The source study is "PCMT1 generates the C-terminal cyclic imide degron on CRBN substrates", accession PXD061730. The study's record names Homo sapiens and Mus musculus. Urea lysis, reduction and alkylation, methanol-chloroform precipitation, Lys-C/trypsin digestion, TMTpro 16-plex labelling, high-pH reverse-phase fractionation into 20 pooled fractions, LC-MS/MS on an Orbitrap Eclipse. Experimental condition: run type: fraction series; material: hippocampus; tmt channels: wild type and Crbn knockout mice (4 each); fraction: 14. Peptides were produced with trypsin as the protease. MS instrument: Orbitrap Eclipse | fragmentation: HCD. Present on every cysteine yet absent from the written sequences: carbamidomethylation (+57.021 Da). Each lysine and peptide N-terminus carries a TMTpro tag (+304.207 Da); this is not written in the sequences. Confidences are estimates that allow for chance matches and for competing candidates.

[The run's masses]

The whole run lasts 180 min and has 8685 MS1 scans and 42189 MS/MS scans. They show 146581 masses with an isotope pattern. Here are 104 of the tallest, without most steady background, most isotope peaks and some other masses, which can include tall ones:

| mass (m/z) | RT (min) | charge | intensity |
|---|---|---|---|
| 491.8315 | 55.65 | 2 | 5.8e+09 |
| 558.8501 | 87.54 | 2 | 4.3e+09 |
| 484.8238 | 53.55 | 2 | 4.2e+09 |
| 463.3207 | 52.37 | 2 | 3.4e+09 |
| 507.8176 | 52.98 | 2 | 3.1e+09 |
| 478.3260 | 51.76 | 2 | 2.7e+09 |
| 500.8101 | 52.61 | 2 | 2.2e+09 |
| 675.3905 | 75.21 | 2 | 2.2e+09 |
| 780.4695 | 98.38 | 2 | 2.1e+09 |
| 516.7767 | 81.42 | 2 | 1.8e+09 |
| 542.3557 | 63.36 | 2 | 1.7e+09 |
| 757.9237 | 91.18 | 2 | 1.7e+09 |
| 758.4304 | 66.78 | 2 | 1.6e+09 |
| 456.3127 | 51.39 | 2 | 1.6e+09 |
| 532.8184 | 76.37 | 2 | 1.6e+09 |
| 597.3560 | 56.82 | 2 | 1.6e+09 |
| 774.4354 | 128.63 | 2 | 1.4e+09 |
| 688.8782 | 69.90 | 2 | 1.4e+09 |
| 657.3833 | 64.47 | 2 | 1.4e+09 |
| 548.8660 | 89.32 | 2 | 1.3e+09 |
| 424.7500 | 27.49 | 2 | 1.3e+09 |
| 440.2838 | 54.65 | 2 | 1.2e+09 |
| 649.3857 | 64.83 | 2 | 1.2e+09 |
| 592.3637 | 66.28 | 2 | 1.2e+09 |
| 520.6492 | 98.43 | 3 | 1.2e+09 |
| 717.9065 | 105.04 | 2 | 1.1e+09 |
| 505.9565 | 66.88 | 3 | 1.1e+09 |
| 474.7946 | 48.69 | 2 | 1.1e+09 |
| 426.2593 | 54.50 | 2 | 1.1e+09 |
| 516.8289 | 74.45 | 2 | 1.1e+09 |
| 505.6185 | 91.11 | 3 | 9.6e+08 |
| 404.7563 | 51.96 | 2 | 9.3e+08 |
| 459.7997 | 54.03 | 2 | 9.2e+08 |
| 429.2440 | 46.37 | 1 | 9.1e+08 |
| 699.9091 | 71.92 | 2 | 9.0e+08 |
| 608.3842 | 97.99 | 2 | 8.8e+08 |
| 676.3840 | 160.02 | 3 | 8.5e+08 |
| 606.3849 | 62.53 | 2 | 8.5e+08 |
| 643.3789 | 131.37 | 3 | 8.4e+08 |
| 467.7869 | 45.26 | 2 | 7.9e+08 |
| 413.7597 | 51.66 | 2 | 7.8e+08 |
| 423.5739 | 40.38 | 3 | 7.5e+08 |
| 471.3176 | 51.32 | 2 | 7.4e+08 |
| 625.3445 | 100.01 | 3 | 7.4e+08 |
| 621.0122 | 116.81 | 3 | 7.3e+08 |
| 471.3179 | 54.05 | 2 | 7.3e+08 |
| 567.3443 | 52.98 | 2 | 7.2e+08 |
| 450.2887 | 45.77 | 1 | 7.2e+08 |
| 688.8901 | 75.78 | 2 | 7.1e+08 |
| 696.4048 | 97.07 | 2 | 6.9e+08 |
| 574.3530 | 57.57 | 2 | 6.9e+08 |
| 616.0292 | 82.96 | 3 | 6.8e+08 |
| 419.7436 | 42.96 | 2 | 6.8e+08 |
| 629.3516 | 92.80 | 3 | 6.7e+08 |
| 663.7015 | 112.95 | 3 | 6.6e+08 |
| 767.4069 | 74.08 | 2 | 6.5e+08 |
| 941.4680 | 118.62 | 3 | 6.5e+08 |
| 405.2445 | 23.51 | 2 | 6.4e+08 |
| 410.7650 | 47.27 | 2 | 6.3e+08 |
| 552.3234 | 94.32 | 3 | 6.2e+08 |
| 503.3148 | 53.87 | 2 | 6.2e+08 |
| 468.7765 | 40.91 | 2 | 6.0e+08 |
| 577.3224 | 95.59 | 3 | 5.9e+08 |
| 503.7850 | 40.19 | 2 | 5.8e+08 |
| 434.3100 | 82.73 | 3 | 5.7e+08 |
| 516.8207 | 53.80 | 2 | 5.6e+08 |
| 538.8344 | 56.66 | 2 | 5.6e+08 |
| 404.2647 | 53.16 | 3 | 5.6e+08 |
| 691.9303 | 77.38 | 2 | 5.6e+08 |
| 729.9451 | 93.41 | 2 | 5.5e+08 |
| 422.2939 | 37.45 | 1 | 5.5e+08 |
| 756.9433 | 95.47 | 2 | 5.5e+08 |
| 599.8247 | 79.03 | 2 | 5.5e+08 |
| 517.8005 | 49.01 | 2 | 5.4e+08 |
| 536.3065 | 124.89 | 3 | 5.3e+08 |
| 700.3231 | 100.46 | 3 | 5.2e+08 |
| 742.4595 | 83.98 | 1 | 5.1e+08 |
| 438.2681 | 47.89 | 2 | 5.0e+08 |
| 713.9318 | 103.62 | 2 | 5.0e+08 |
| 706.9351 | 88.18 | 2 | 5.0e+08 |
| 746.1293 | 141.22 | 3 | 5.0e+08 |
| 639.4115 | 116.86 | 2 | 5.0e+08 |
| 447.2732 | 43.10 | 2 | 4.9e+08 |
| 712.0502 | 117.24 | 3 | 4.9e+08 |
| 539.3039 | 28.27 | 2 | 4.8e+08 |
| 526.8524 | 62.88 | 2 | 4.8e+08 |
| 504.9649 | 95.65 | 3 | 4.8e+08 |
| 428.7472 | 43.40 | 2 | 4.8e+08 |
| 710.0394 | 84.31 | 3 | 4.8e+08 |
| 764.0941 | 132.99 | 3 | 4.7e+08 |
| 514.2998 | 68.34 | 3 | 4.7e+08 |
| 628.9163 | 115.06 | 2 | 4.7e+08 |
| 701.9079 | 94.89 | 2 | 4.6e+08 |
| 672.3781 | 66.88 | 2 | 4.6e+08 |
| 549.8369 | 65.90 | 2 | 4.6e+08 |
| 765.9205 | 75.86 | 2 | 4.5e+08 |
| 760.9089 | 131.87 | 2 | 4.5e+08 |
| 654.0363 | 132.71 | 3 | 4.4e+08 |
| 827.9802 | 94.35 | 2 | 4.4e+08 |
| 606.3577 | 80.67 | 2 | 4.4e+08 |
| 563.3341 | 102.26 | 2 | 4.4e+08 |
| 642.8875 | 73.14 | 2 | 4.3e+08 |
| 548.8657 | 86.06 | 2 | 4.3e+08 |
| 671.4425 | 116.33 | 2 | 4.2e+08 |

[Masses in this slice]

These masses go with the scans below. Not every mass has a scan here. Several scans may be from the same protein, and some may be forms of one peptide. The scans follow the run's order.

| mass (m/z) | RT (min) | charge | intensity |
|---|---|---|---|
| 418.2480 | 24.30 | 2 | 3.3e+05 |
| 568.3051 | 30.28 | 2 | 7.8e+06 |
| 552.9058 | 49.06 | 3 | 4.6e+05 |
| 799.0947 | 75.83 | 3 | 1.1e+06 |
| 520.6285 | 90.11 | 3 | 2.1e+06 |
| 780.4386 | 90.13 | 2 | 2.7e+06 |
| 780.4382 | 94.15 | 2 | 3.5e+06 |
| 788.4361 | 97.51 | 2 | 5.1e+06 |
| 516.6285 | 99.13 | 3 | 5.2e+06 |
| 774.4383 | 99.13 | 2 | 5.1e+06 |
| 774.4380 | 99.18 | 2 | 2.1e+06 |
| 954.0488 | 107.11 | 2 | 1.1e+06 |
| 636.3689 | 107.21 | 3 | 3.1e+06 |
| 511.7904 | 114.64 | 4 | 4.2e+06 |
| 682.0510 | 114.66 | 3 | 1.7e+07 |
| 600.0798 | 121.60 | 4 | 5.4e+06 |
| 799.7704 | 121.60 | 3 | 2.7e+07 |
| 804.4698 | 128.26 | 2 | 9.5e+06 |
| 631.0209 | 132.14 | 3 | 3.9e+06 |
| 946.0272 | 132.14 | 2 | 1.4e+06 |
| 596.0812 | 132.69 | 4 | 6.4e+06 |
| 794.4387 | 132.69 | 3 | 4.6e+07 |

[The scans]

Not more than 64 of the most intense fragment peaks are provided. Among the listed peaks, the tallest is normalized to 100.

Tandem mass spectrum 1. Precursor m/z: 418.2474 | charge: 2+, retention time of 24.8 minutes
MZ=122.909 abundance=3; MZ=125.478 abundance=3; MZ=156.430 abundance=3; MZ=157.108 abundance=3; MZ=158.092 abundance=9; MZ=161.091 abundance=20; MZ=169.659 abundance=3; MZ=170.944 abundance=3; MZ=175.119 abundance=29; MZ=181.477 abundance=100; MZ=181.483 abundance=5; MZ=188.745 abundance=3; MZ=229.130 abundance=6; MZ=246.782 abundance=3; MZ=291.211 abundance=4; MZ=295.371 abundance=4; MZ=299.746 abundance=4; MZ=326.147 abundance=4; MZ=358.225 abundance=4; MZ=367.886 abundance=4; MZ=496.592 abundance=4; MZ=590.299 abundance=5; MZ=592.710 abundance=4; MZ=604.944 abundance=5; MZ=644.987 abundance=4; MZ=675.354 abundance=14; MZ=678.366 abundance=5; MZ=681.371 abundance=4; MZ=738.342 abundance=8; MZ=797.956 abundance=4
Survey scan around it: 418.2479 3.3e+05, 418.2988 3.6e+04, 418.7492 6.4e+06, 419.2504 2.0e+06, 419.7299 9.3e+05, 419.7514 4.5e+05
Peak assignments: nothing assigned
Rank 1: unassigned

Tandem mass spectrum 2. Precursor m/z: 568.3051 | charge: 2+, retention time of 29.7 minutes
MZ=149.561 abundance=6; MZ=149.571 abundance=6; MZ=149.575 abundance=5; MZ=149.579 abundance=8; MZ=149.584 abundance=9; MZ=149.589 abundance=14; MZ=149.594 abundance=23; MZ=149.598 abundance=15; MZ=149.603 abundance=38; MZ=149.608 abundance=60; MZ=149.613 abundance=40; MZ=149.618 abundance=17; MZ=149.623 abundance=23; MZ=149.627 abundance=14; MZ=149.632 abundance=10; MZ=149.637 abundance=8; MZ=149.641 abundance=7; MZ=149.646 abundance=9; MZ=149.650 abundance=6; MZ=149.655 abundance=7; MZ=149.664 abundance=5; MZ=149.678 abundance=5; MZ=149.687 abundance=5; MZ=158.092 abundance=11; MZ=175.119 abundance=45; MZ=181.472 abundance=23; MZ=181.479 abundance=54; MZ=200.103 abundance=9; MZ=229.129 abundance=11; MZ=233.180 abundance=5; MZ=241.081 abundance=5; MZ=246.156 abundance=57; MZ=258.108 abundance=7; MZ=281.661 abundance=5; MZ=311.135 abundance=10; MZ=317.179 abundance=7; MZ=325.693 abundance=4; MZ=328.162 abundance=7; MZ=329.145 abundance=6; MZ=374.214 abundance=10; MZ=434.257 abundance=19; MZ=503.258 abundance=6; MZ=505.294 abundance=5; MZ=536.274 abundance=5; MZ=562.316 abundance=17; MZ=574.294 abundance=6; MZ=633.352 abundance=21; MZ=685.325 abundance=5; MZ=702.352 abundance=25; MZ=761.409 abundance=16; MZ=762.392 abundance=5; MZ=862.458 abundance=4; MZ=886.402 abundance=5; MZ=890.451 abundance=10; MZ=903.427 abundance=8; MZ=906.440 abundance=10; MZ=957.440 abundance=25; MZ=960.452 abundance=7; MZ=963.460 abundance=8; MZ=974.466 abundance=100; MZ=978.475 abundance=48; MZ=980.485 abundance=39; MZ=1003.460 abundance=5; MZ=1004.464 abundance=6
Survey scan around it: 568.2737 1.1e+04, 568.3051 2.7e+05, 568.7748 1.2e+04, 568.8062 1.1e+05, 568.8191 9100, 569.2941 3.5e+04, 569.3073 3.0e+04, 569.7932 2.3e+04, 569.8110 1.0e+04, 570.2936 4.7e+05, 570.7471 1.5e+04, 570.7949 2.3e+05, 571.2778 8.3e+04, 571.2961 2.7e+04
Peak assignments:
m/z 175.12: y1 +R
m/z 246.16: y2 +A
m/z 374.21: y4 +AG
m/z 503.26: y5 +E
m/z 574.29: y6 +A
m/z 702.35: y8 +AG
m/z 434.26: b1 +E
m/z 505.29: b2 +A
m/z 562.32: b3 +G
m/z 633.35: b4 +A
m/z 762.39: b5 +E
m/z 890.45: b7 +AG
m/z 158.09: y1-NH3
m/z 229.13: y2-NH3
m/z 685.33: y8-NH3
m/z 862.46: a7
m/z 200.10: internal-AGA
m/z 258.11: internal-GAE
m/z 329.15: internal-AGAE
Rank 1: EAGAEAGAR
Confidence: 0.90
Alternative assignments: EQAEAQR - 0.10
More than one sequence is compatible with the scan.

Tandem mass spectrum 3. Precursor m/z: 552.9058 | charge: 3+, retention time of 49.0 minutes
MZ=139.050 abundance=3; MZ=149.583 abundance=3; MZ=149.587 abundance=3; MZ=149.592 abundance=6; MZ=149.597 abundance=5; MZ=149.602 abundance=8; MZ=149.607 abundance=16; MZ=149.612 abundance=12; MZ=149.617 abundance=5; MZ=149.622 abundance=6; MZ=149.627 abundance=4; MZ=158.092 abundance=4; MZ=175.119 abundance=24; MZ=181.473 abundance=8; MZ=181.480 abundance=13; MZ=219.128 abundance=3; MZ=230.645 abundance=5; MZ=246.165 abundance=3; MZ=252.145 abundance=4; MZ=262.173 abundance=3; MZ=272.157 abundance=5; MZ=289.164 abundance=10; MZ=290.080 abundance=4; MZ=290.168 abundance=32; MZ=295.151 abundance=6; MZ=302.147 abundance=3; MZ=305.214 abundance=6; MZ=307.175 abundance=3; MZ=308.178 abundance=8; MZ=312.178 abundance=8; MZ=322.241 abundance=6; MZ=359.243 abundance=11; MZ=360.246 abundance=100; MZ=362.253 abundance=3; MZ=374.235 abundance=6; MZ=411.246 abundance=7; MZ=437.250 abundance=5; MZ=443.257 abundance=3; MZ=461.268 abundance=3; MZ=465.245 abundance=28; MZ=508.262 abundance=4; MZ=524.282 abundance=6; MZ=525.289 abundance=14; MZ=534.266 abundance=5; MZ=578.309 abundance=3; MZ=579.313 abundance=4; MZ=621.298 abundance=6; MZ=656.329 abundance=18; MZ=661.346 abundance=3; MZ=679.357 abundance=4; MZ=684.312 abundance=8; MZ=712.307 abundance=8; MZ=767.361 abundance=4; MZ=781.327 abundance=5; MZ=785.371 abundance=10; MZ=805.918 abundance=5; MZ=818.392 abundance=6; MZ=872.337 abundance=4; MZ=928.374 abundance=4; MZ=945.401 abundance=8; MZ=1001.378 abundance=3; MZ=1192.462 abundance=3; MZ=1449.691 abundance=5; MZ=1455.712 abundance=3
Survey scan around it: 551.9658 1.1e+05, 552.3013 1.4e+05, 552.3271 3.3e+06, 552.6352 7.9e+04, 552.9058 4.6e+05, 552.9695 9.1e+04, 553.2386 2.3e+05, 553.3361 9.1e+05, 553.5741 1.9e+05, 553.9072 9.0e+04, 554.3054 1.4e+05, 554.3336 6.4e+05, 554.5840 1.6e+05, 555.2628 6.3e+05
Peak assignments:
m/z 175.12: y1 +R
m/z 312.18: y2 +H
m/z 411.25: y3 +V
m/z 525.29: y4 +N
m/z 656.33: y5 +M
m/z 785.37: y6 +E
m/z 945.40: y7 +C
m/z 1192.46: y9 +SC
m/z 465.25: b1 +C
m/z 712.31: b3 +SC
m/z 872.34: b4 +C
m/z 1001.38: b5 +E
m/z 158.09: y1-NH3
m/z 295.15: y2-NH3
m/z 508.26: y4-NH3
m/z 767.36: y6-H2O
m/z 928.37: y7-NH3
m/z 534.27: b2-H2O
m/z 437.25: a1
m/z 524.28: a2
m/z 684.31: a3
m/z 305.21: cleaved tag
Rank 1: CSCCEMNVHR
Confidence: 0.99

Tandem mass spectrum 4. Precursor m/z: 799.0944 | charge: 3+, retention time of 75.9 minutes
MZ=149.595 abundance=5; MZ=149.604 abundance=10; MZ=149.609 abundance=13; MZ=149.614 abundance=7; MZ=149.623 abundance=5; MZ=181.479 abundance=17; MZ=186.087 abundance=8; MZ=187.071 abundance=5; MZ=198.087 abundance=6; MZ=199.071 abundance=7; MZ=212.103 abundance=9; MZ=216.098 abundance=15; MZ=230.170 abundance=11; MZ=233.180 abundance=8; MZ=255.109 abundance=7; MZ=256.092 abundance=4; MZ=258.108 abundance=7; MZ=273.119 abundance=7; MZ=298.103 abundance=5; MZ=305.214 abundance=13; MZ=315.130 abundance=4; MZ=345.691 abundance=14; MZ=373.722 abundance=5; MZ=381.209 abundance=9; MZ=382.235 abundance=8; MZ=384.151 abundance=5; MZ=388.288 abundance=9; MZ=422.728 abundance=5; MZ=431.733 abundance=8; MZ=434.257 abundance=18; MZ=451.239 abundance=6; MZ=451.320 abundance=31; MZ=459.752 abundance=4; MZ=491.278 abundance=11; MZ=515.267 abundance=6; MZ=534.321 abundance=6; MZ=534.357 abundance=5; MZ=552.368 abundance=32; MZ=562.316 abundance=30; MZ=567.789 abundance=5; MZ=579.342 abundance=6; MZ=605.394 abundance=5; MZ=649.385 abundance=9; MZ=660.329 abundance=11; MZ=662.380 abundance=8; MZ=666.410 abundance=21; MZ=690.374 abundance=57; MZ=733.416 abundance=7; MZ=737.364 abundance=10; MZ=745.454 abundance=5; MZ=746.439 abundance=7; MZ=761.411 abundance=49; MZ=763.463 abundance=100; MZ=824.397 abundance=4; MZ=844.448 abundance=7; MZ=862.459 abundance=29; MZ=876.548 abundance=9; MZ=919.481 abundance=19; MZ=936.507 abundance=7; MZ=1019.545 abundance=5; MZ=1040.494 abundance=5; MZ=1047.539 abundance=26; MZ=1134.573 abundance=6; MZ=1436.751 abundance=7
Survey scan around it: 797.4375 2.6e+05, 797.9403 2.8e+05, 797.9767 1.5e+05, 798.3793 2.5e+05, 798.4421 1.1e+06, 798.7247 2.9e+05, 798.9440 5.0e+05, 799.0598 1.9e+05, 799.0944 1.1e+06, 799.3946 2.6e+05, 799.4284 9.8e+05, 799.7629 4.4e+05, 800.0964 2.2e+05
Peak assignments:
m/z 451.32: y1 +K
m/z 552.37: y2 +T
m/z 666.41: y3 +N
m/z 763.46: y4 +P
m/z 382.24: y4(2+)
m/z 876.55: y5 +L
m/z 434.26: b1 +E
m/z 491.28: b2 +G
m/z 562.32: b3 +A
m/z 690.37: b4 +Q
m/z 761.41: b5 +A
m/z 862.46: b6 +T
m/z 919.48: b7 +G
m/z 1047.54: b8 +Q
m/z 1134.57: b9 +S
m/z 534.36: y2-H2O
m/z 649.39: y3-NH3
m/z 745.45: y4-H2O
m/z 746.44: y4-NH3
m/z 373.72: y4-NH3(2+)
m/z 844.45: b6-H2O
m/z 534.32: a3
m/z 662.38: a4
m/z 733.42: a5
m/z 1019.55: a8
m/z 186.09: internal-GQ
m/z 187.07: internal-GE
m/z 198.09: internal-QS-H2O
m/z 212.10: internal-PN
m/z 216.10: internal-QS
m/z 255.11: internal-GQS-H2O
m/z 258.11: internal-GEA
m/z 273.12: internal-GQS
m/z 315.13: internal-QGE
m/z 305.21: cleaved tag
Rank 1: EGAQATGQSQGEALPNTK
Confidence: 0.99

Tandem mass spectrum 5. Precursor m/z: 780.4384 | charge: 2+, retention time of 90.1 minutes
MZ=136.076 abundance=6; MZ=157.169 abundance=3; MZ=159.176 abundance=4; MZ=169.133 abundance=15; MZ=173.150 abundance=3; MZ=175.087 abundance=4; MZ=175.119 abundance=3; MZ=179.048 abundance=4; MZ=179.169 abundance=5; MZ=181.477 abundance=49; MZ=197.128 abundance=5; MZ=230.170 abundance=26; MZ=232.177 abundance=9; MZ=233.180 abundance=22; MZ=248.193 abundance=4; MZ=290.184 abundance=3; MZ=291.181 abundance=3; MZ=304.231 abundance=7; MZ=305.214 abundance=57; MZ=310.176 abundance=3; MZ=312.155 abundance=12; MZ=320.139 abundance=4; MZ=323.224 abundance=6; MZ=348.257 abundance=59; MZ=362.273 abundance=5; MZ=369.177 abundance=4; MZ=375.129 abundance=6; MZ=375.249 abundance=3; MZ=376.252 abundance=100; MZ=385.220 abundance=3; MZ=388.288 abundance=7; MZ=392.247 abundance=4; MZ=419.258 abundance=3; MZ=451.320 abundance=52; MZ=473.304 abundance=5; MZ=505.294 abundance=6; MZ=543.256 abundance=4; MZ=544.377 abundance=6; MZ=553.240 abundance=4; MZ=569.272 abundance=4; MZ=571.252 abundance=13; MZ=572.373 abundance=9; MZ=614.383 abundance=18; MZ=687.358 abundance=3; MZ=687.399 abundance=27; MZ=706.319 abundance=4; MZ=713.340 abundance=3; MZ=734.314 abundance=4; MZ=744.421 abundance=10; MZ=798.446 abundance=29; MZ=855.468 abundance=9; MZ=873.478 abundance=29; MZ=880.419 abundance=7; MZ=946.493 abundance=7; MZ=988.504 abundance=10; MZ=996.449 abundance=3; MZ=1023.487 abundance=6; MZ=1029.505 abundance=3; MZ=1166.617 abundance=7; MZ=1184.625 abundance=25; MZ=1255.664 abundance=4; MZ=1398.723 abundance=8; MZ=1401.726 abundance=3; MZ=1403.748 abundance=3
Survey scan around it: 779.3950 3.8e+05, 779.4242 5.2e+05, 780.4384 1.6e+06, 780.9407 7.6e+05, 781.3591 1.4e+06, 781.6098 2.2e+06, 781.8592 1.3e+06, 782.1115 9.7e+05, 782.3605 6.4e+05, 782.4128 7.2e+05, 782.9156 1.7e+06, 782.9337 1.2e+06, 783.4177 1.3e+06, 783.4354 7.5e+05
Peak assignments:
m/z 451.32: y1 +K
m/z 614.38: y2 +Y
m/z 873.48: y4 +GW[Oxidation]
m/z 988.50: y5 +D
m/z 1184.63: y7 +PV
m/z 376.25: b1 +A
m/z 473.30: b2 +P
m/z 572.37: b3 +V
m/z 687.40: b4 +D
m/z 744.42: b5 +G
m/z 946.49: b6 +W[Oxidation]
m/z 798.45: y3-H2O
m/z 855.47: y4-H2O
m/z 1166.62: y7-H2O
m/z 348.26: a1
m/z 544.38: a3
m/z 169.13: internal-PV-CO
m/z 197.13: internal-PV
m/z 312.16: internal-PVD
m/z 369.18: internal-PVDG
m/z 375.13: internal-DGW[Oxidation]
m/z 571.25: internal-PVDGW[Oxidation]
m/z 734.31: internal-PVDGW[Oxidation]Y
m/z 136.08: immonium Y
m/z 305.21: cleaved tag
Rank 1: APVDGW[Oxidation]YK
Confidence: 0.90

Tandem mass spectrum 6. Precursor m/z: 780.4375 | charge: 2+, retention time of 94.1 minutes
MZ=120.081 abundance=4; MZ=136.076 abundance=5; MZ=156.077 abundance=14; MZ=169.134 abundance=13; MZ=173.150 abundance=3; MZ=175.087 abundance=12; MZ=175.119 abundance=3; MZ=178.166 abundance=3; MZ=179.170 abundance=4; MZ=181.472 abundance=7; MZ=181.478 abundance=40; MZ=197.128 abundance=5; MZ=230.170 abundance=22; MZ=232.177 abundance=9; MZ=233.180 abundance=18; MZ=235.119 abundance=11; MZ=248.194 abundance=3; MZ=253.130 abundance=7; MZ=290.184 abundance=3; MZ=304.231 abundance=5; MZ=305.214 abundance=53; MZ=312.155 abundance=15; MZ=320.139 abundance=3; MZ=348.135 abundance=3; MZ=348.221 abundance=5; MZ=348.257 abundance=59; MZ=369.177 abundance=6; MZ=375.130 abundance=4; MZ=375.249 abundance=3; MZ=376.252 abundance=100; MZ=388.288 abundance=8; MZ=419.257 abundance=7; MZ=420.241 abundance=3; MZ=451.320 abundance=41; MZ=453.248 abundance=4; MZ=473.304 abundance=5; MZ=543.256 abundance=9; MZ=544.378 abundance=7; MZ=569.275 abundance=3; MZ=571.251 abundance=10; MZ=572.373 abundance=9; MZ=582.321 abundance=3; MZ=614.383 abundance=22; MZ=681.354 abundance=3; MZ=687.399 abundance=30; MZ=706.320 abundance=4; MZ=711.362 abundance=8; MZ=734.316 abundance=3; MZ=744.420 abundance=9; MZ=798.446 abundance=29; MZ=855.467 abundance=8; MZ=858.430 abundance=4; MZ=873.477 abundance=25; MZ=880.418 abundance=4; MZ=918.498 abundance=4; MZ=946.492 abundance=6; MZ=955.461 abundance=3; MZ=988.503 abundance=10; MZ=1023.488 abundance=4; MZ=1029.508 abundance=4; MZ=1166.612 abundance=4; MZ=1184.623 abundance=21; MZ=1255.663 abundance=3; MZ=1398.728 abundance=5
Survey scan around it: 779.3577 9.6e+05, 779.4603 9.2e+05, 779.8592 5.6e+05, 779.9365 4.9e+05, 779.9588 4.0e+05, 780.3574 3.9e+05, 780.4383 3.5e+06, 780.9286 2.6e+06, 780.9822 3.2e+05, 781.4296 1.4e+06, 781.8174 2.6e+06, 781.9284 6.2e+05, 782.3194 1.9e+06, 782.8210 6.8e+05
Same precursor as scan 5, but 4 min later. The peaks in common include scan 5's b4, b5, b6, y1, y2, y4, y5 and y7.
Peak assignments:
m/z 451.32: y1 +K
m/z 614.38: y2 +Y
m/z 873.48: y4 +GW[Oxidation]
m/z 988.50: y5 +D
m/z 1184.62: y7 +PV
m/z 376.25: b1 +A
m/z 473.30: b2 +P
m/z 572.37: b3 +V
m/z 687.40: b4 +D
m/z 744.42: b5 +G
m/z 946.49: b6 +W[Oxidation]
m/z 798.45: y3-H2O
m/z 855.47: y4-H2O
m/z 1166.61: y7-H2O
m/z 348.26: a1
m/z 544.38: a3
m/z 918.50: a6
m/z 169.13: internal-PV-CO
m/z 197.13: internal-PV
m/z 312.16: internal-PVD
m/z 369.18: internal-PVDG
m/z 375.13: internal-DGW[Oxidation]
m/z 571.25: internal-PVDGW[Oxidation]
m/z 734.32: internal-PVDGW[Oxidation]Y
m/z 136.08: immonium Y
m/z 305.21: cleaved tag
Rank 1: APVDGW[Oxidation]YK
Confidence: 0.90

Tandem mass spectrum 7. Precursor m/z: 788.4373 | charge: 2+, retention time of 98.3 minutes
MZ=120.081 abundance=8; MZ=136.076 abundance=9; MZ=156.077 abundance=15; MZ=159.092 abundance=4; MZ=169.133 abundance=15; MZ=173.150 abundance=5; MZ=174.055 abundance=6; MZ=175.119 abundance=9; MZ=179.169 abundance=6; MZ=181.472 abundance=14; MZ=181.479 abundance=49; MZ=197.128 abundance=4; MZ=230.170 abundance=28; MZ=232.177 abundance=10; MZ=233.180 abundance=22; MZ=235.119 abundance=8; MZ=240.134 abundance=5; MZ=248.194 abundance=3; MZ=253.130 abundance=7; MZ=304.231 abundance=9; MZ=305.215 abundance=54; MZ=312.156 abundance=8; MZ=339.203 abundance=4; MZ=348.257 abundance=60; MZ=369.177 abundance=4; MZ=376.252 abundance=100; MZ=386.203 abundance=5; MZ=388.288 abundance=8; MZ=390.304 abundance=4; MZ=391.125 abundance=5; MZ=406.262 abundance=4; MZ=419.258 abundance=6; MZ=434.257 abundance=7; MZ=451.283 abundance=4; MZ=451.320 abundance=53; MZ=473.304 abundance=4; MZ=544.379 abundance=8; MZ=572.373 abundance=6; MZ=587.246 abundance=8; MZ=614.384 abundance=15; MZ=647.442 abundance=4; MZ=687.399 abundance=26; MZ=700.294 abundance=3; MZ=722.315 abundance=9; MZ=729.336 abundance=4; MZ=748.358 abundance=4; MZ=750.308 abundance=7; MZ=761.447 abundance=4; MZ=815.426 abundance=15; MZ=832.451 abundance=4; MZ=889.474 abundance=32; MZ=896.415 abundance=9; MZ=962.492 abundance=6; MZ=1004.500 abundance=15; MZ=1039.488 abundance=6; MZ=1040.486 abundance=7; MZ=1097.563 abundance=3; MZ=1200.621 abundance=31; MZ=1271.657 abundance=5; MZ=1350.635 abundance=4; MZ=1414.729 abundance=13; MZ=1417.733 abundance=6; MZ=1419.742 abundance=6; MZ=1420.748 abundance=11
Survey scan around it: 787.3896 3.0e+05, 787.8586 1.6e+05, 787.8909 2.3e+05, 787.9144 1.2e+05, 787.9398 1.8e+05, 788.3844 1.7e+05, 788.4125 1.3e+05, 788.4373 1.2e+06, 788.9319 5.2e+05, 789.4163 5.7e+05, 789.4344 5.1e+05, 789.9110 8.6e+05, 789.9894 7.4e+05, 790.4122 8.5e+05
Compared with scan 5, the neutral mass is about 16.00 Da heavier. Recurring here: that scan's b1, b2, b3, b4, y1 and y2. Shifted by that mass: scan 5's b6 to 962.49, y4 to 889.47, y5 to 1004.50, y7 to 1200.62.
Peak assignments:
m/z 451.32: y1 +K
m/z 614.38: y2 +Y
m/z 832.45: y3 +W[Dioxidation]
m/z 889.47: y4 +G
m/z 1004.50: y5 +D
m/z 1200.62: y7 +PV
m/z 376.25: b1 +A
m/z 473.30: b2 +P
m/z 572.37: b3 +V
m/z 687.40: b4 +D
m/z 962.49: b6 +GW[Dioxidation]
m/z 815.43: y3-NH3
m/z 348.26: a1
m/z 544.38: a3
m/z 169.13: internal-PV-CO
m/z 197.13: internal-PV
m/z 312.16: internal-PVD
m/z 369.18: internal-PVDG
m/z 391.13: internal-DGW[Dioxidation]
m/z 587.25: internal-PVDGW[Dioxidation]
m/z 750.31: internal-PVDGW[Dioxidation]Y
m/z 136.08: immonium Y
m/z 159.09: immonium W
m/z 305.22: cleaved tag
Rank 1: APVDGW[Dioxidation]YK
Confidence: 0.90

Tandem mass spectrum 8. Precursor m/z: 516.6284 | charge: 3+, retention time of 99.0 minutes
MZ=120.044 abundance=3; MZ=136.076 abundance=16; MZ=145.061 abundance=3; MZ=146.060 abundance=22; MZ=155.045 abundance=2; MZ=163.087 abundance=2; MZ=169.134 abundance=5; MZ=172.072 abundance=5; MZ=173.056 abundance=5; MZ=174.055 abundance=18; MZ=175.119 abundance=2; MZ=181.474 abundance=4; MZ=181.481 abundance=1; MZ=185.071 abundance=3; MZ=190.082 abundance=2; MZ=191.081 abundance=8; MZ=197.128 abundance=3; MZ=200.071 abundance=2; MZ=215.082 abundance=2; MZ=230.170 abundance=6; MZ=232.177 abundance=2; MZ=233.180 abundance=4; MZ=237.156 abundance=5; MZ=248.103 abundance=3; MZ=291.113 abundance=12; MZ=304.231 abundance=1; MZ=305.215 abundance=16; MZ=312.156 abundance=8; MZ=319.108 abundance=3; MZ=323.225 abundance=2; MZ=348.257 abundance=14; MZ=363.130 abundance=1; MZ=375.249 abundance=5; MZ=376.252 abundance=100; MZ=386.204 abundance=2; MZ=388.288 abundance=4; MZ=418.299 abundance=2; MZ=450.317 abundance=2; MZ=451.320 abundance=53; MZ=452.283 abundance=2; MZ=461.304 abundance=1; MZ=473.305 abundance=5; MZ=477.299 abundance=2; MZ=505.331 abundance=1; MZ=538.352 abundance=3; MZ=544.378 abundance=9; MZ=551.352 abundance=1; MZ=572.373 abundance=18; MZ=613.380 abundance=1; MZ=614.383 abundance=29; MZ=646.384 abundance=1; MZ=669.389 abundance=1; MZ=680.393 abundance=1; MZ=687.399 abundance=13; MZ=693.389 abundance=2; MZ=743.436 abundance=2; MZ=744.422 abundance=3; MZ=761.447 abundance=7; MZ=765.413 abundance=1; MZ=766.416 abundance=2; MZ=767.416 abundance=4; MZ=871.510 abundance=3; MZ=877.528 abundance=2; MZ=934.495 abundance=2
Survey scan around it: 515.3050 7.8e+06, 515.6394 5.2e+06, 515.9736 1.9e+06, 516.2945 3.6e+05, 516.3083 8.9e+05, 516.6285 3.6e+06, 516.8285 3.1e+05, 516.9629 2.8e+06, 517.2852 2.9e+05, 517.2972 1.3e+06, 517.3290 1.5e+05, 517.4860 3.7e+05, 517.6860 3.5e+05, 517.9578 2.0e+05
Relative to scan 6, the neutral mass is about 12.00 Da lighter. Recurring here: scan 6's b1, b2, b3, b4, b5, y1 and y2. Moved by the same mass: scan 6's b6 to 934.50.
Peak assignments:
m/z 451.32: y1 +K
m/z 614.38: y2 +Y
m/z 376.25: b1 +A
m/z 473.31: b2 +P
m/z 572.37: b3 +V
m/z 687.40: b4 +D
m/z 744.42: b5 +G
m/z 934.50: b6 +W[Trp->Kynurenin]
m/z 669.39: b4-H2O
m/z 348.26: a1
m/z 544.38: a3
m/z 145.06: internal-DG-CO
m/z 169.13: internal-PV-CO
m/z 173.06: internal-DG
m/z 197.13: internal-PV
m/z 248.10: internal-GW[Trp->Kynurenin]
m/z 312.16: internal-PVD
m/z 363.13: internal-DGW[Trp->Kynurenin]
m/z 136.08: immonium Y
m/z 305.22: cleaved tag
Rank 1: APVDGW[Trp->Kynurenin]YK
Confidence: 0.90

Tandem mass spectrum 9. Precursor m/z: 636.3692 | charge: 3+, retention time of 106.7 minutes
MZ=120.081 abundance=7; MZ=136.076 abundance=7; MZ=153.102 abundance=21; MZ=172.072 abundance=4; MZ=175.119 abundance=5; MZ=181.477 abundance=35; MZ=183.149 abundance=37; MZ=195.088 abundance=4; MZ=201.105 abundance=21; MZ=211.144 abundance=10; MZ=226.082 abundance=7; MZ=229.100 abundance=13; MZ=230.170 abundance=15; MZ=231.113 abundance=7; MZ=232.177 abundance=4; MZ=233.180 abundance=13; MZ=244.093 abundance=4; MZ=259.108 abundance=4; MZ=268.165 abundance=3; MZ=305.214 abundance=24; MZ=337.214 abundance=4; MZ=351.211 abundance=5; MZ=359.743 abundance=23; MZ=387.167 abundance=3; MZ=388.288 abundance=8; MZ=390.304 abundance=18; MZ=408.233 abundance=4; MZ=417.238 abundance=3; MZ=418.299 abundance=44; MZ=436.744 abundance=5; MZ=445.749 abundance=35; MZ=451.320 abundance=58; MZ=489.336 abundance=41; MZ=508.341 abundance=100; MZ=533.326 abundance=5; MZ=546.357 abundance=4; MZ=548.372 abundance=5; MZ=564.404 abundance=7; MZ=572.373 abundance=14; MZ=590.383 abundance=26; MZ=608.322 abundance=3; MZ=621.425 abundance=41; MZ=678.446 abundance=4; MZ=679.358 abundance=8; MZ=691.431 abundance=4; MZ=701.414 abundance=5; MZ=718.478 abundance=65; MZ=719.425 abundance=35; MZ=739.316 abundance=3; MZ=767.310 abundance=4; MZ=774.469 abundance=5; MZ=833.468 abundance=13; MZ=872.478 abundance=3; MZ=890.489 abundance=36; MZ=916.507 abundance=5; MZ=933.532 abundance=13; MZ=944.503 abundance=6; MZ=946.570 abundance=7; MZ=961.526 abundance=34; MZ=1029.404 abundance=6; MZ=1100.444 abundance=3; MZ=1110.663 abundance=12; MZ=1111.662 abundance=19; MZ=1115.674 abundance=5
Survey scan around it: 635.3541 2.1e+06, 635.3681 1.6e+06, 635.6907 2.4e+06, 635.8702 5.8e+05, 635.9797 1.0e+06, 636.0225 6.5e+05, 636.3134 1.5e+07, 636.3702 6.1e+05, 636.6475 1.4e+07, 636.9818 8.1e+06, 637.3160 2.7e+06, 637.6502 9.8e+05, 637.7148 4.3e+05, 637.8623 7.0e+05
Peak assignments:
m/z 451.32: y1 +K
m/z 508.34: y2 +G
m/z 621.43: y3 +L
m/z 718.48: y4 +P
m/z 359.74: y4(2+)
m/z 946.57: y6 +PM
m/z 418.30: b1 +I
m/z 489.34: b2 +A
m/z 590.38: b3 +T
m/z 719.43: b4 +E
m/z 833.47: b5 +N
m/z 890.49: b6 +G
m/z 961.53: b7 +A
m/z 572.37: b3-H2O
m/z 701.41: b4-H2O
m/z 872.48: b6-H2O
m/z 944.50: b7-NH3
m/z 390.30: a1
m/z 691.43: a4
m/z 933.53: a7
m/z 172.07: internal-NG
m/z 183.15: internal-PL-CO
m/z 201.11: internal-PM-CO
m/z 211.14: internal-PL
m/z 226.08: internal-EN-H2O
m/z 229.10: internal-PM
m/z 244.09: internal-EN
m/z 268.17: internal-PLG
m/z 305.21: cleaved tag
Rank 1: IATENGAPMPLGK
Confidence: 0.99

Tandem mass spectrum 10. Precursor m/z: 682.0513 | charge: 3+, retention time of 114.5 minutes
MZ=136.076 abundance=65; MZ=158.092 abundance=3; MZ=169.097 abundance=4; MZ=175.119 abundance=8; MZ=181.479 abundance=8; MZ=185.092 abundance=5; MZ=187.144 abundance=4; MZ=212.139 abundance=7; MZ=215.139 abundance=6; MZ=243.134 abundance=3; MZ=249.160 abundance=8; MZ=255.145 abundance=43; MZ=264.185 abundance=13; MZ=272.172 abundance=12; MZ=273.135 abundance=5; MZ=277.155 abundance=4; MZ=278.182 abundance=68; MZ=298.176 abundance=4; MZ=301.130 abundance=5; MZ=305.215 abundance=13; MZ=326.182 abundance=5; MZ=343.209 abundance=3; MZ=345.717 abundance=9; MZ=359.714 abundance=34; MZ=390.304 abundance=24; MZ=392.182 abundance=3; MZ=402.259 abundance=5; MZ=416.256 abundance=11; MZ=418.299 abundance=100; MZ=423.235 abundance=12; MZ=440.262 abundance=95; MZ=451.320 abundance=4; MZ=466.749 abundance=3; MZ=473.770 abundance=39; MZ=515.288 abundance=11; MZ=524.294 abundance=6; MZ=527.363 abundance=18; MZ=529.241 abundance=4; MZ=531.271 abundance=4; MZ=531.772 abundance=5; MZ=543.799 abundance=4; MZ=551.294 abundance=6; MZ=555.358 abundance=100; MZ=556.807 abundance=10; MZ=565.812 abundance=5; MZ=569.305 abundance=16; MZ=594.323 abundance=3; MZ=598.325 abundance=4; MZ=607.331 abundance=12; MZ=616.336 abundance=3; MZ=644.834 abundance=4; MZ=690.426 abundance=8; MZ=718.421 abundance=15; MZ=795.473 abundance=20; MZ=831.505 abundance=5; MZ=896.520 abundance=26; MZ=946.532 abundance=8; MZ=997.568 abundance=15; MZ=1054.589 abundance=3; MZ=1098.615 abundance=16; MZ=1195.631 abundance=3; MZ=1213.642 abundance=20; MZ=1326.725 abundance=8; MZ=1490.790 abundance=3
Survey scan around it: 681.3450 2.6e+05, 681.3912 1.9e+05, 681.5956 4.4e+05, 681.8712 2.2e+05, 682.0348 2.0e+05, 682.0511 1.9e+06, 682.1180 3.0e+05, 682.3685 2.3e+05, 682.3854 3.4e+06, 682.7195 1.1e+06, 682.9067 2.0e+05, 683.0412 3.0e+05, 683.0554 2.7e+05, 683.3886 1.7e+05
Peak assignments:
m/z 175.12: y1 +R
m/z 272.17: y2 +P
m/z 343.21: y3 +A
m/z 440.26: y4 +P
m/z 569.31: y5 +E
m/z 795.47: y7 +LI
m/z 896.52: y8 +T
m/z 997.57: y9 +T
m/z 1098.62: y10 +T
m/z 1213.64: y11 +D
m/z 607.33: y11(2+)
m/z 1326.73: y12 +L
m/z 418.30: b1 +I
m/z 555.36: b2 +H
m/z 278.18: b2(2+)
m/z 718.42: b3 +Y
m/z 359.71: b3(2+)
m/z 831.51: b4 +L
m/z 416.26: b4(2+)
m/z 946.53: b5 +D
m/z 473.77: b5(2+)
m/z 524.29: b6(2+) +T
m/z 158.09: y1-NH3
m/z 255.15: y2-NH3
m/z 326.18: y3-NH3
m/z 423.24: y4-NH3
m/z 551.29: y5-H2O
m/z 1195.63: y11-H2O
m/z 598.33: y11-H2O(2+)
m/z 515.29: b6-H2O(2+)
m/z 565.81: b7-H2O(2+)
m/z 616.34: b8-H2O(2+)
m/z 390.30: a1
m/z 527.36: a2
m/z 690.43: a3
m/z 169.10: internal-PA
m/z 187.14: internal-TL-CO
m/z 215.14: internal-TL
m/z 243.13: internal-IE
m/z 249.16: internal-YL-CO
m/z 273.14: internal-HY-CO
m/z 277.16: internal-YL
m/z 301.13: internal-HY
m/z 392.18: internal-YLD
m/z 529.24: internal-HYLD
m/z 136.08: immonium Y
m/z 305.22: cleaved tag
Rank 1: IHYLDTTTLIEPAPR
Confidence: 0.99

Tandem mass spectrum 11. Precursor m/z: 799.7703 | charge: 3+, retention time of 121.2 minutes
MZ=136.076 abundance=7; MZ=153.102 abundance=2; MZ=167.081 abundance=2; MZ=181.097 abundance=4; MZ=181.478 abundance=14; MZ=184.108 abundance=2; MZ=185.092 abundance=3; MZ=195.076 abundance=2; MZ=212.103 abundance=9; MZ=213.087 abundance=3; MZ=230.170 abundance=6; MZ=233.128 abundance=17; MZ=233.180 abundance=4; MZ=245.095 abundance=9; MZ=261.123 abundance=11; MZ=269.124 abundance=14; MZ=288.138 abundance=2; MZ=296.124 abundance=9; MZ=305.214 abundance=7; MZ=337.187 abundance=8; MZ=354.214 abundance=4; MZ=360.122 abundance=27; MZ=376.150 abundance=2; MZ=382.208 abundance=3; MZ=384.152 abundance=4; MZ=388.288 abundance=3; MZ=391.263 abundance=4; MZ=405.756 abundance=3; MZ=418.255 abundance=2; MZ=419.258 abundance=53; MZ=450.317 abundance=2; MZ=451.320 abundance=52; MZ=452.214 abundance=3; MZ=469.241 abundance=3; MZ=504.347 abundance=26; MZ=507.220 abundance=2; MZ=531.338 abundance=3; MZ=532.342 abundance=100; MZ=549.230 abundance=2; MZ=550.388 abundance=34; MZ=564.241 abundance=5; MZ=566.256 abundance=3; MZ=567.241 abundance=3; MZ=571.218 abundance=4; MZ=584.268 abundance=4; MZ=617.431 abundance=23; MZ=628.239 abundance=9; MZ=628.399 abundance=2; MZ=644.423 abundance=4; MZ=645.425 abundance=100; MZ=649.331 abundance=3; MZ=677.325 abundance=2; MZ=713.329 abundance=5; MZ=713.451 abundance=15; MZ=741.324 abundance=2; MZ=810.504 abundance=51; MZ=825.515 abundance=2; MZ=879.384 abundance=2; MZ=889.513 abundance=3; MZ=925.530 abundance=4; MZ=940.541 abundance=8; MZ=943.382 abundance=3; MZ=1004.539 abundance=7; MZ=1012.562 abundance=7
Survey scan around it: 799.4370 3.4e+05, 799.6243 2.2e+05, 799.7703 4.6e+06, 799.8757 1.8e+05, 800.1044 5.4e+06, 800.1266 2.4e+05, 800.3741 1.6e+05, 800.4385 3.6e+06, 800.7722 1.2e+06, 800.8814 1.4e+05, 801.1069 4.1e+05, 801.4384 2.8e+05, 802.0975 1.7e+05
Peak assignments:
m/z 451.32: y1 +K
m/z 550.39: y2 +V
m/z 713.45: y3 +Y
m/z 810.50: y4 +P
m/z 405.76: y4(2+)
m/z 925.53: y5 +D
m/z 1012.56: y6 +S
m/z 419.26: b1 +N
m/z 532.34: b2 +L
m/z 645.43: b3 +I
m/z 889.51: b5 +PM[Oxidation]
m/z 1004.54: b6 +D
m/z 628.40: b3-NH3
m/z 825.52: b5-CH4SO
m/z 940.54: b6-CH4SO
m/z 391.26: a1
m/z 504.35: a2
m/z 617.43: a3
m/z 184.11: internal-PN-CO
m/z 185.09: internal-DP-CO
m/z 212.10: internal-PN
m/z 213.09: internal-DP
m/z 233.13: internal-PY-CO
m/z 245.10: internal-PM[Oxidation]
m/z 261.12: internal-PY
m/z 269.12: internal-PNG
m/z 360.12: internal-PM[Oxidation]D
m/z 376.15: internal-DPY
m/z 382.21: internal-PNGL
m/z 384.15: internal-DPNG
m/z 469.24: internal-PNGLS
m/z 571.22: internal-PM[Oxidation]DPN
m/z 584.27: internal-PNGLSD
m/z 628.24: internal-PM[Oxidation]DPNG
m/z 136.08: immonium Y
m/z 305.21: cleaved tag
Rank 1: NLIPM[Oxidation]DPNGLSDPYVK
Confidence: 0.99

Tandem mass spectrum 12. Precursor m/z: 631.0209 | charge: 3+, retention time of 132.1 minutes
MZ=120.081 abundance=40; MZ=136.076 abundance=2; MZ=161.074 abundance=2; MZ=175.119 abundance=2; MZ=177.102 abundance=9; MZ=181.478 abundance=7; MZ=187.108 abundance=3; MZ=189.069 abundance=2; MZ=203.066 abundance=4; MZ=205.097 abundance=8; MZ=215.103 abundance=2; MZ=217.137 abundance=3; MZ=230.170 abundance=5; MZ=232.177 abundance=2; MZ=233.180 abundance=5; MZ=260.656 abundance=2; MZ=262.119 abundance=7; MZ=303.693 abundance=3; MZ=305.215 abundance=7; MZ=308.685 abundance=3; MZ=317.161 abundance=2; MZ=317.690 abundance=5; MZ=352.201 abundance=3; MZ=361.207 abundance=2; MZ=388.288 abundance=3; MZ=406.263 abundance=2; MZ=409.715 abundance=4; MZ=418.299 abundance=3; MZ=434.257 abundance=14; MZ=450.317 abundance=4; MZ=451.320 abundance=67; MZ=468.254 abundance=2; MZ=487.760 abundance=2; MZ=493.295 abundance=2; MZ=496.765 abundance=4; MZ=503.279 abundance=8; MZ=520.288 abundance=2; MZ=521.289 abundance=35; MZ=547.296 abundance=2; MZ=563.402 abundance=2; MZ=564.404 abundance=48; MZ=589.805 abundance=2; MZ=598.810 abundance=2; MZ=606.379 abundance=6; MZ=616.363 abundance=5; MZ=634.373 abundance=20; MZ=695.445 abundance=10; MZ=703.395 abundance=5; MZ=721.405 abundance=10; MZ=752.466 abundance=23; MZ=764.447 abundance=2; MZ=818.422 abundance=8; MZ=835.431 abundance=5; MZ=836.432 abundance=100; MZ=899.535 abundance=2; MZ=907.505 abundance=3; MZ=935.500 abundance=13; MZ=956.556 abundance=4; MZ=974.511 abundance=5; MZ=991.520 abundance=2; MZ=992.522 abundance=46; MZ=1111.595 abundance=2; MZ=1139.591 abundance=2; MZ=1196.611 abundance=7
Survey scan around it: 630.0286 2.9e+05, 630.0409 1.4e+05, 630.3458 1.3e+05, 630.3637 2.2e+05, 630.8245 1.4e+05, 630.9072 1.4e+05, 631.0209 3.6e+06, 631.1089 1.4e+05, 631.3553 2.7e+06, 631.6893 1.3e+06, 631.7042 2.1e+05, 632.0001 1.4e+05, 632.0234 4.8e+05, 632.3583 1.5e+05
Peak assignments:
m/z 451.32: y1 +K
m/z 564.40: y2 +L
m/z 695.45: y3 +M
m/z 752.47: y4 +G
m/z 899.54: y5 +F
m/z 956.56: y6 +G
m/z 434.26: b1 +E
m/z 521.29: b2 +S
m/z 634.37: b3 +I
m/z 721.41: b4 +S
m/z 836.43: b5 +D
m/z 935.50: b6 +V
m/z 992.52: b7 +G
m/z 1139.59: b8 +F
m/z 1196.61: b9 +G
m/z 503.28: b2-H2O
m/z 616.36: b3-H2O
m/z 703.40: b4-H2O
m/z 818.42: b5-H2O
m/z 974.51: b7-H2O
m/z 406.26: a1
m/z 493.30: a2
m/z 606.38: a3
m/z 907.51: a6
m/z 1111.60: a8
m/z 161.07: internal-GM-CO
m/z 177.10: internal-GF-CO
m/z 187.11: internal-DV-CO
m/z 189.07: internal-GM
m/z 203.07: internal-SD
m/z 205.10: internal-GF
m/z 215.10: internal-DV
m/z 262.12: internal-GFG
m/z 120.08: immonium F
m/z 305.22: cleaved tag
Rank 1: ESISDVGFGMLK
Confidence: 0.99

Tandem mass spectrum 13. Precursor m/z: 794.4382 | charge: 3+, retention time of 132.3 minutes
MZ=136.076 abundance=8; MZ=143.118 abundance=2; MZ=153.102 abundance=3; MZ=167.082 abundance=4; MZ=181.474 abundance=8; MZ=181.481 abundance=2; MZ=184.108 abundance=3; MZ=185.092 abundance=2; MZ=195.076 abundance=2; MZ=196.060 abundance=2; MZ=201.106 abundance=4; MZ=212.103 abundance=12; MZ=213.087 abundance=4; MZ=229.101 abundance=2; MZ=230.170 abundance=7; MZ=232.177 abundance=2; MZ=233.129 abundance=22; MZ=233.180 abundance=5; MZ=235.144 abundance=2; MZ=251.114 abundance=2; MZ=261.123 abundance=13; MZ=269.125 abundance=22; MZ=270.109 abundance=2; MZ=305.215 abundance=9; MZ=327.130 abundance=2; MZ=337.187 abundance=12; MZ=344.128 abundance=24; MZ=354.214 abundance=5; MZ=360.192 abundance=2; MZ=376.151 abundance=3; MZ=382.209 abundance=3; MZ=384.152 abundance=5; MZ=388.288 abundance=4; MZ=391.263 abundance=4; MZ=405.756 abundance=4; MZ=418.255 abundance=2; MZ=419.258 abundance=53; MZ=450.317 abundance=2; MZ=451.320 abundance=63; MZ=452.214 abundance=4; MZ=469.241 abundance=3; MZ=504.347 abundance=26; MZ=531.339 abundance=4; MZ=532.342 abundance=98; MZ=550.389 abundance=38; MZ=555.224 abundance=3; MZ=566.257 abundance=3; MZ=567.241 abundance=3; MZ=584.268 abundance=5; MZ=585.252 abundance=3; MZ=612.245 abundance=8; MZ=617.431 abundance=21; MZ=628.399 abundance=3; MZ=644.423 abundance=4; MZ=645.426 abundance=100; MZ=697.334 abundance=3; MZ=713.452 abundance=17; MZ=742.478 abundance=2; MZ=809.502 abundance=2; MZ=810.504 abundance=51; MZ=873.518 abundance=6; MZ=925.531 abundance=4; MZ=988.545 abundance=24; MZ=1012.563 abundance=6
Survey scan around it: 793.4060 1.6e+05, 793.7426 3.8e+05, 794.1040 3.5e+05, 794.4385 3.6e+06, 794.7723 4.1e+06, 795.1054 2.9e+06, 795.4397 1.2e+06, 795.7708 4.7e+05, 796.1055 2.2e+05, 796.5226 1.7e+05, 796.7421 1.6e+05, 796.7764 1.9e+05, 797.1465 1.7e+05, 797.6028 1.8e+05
Against scan 11, this peptide measures about 16.00 Da lighter. Shared peaks include scan 11's b3, y1, y2, y3, y4, y4(2+), y5 and y6. Moved by the same mass: scan 11's b5 to 873.52, b6 to 988.55.
Peak assignments:
m/z 451.32: y1 +K
m/z 550.39: y2 +V
m/z 713.45: y3 +Y
m/z 810.50: y4 +P
m/z 405.76: y4(2+)
m/z 925.53: y5 +D
m/z 1012.56: y6 +S
m/z 419.26: b1 +N
m/z 532.34: b2 +L
m/z 645.43: b3 +I
m/z 742.48: b4 +P
m/z 873.52: b5 +M
m/z 988.55: b6 +D
m/z 628.40: b3-NH3
m/z 391.26: a1
m/z 504.35: a2
m/z 617.43: a3
m/z 184.11: internal-PN-CO
m/z 185.09: internal-DP-CO
m/z 201.11: internal-PM-CO
m/z 212.10: internal-PN
m/z 213.09: internal-DP
m/z 229.10: internal-PM
m/z 233.13: internal-PY-CO
m/z 261.12: internal-PY
m/z 269.13: internal-PNG
m/z 327.13: internal-DPN
m/z 344.13: internal-PMD
m/z 360.19: internal-PYV
m/z 376.15: internal-DPY
m/z 382.21: internal-PNGL
m/z 384.15: internal-DPNG
m/z 469.24: internal-PNGLS
m/z 555.22: internal-PMDPN
m/z 584.27: internal-PNGLSD
m/z 612.25: internal-PMDPNG
m/z 136.08: immonium Y
m/z 305.22: cleaved tag
Rank 1: NLIPMDPNGLSDPYVK
Confidence: 0.99

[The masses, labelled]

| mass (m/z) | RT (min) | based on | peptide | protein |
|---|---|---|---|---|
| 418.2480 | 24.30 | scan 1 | unassigned | - |
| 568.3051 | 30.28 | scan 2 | EAGAEAGAR | Armcx4 |
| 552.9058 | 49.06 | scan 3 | CSCCEMNVHR | Prkcg |
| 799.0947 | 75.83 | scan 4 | EGAQATGQSQGEALPNTK | Armcx4 |
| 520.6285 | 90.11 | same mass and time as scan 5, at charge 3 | APVDGW[Oxidation]YK | Prkcg |
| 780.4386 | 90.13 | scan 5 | APVDGW[Oxidation]YK | Prkcg |
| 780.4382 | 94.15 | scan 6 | APVDGW[Oxidation]YK | Prkcg |
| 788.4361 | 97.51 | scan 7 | APVDGW[Dioxidation]YK | Prkcg |
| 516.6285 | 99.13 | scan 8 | APVDGW[Trp->Kynurenin]YK | Prkcg |
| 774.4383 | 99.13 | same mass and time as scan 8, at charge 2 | APVDGW[Trp->Kynurenin]YK | Prkcg |
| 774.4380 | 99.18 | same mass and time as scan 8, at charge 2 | APVDGW[Trp->Kynurenin]YK | Prkcg |
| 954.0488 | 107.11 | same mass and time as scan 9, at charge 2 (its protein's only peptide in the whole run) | IATENGAPMPLGK | Svop (rests on one peptide) |
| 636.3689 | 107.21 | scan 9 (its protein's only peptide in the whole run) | IATENGAPMPLGK | Svop (rests on one peptide) |
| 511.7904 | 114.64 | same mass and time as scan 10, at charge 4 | IHYLDTTTLIEPAPR | Crkl |
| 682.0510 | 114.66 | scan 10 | IHYLDTTTLIEPAPR | Crkl |
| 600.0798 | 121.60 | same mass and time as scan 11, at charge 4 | NLIPM[Oxidation]DPNGLSDPYVK | Prkcg (or a close relative) |
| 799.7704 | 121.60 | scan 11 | NLIPM[Oxidation]DPNGLSDPYVK | Prkcg (or a close relative) |
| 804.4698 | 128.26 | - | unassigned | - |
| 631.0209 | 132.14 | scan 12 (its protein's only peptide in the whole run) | ESISDVGFGMLK | Agps (rests on one peptide) |
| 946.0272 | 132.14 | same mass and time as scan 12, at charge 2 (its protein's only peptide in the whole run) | ESISDVGFGMLK | Agps (rests on one peptide) |
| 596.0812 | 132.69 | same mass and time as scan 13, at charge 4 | NLIPMDPNGLSDPYVK | Prkcg (or a close relative) |
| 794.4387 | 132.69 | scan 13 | NLIPMDPNGLSDPYVK | Prkcg (or a close relative) |

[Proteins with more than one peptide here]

- Scans 2 and 4: 2 peptides of Armadillo repeat containing, X-linked 4 (Armcx4, E9PWM3). These scans cover residues 485-502 and 1718-1726 of its 2356 residues.
- Scans 3, 5, 6, 7, 8, 11 and 13: 3 peptides of Protein kinase C gamma type (Prkcg, P63318). These scans cover residues 131-140, 182-197 and 269-276 of its 697 residues. 1 of the peptides could also come from a close relative.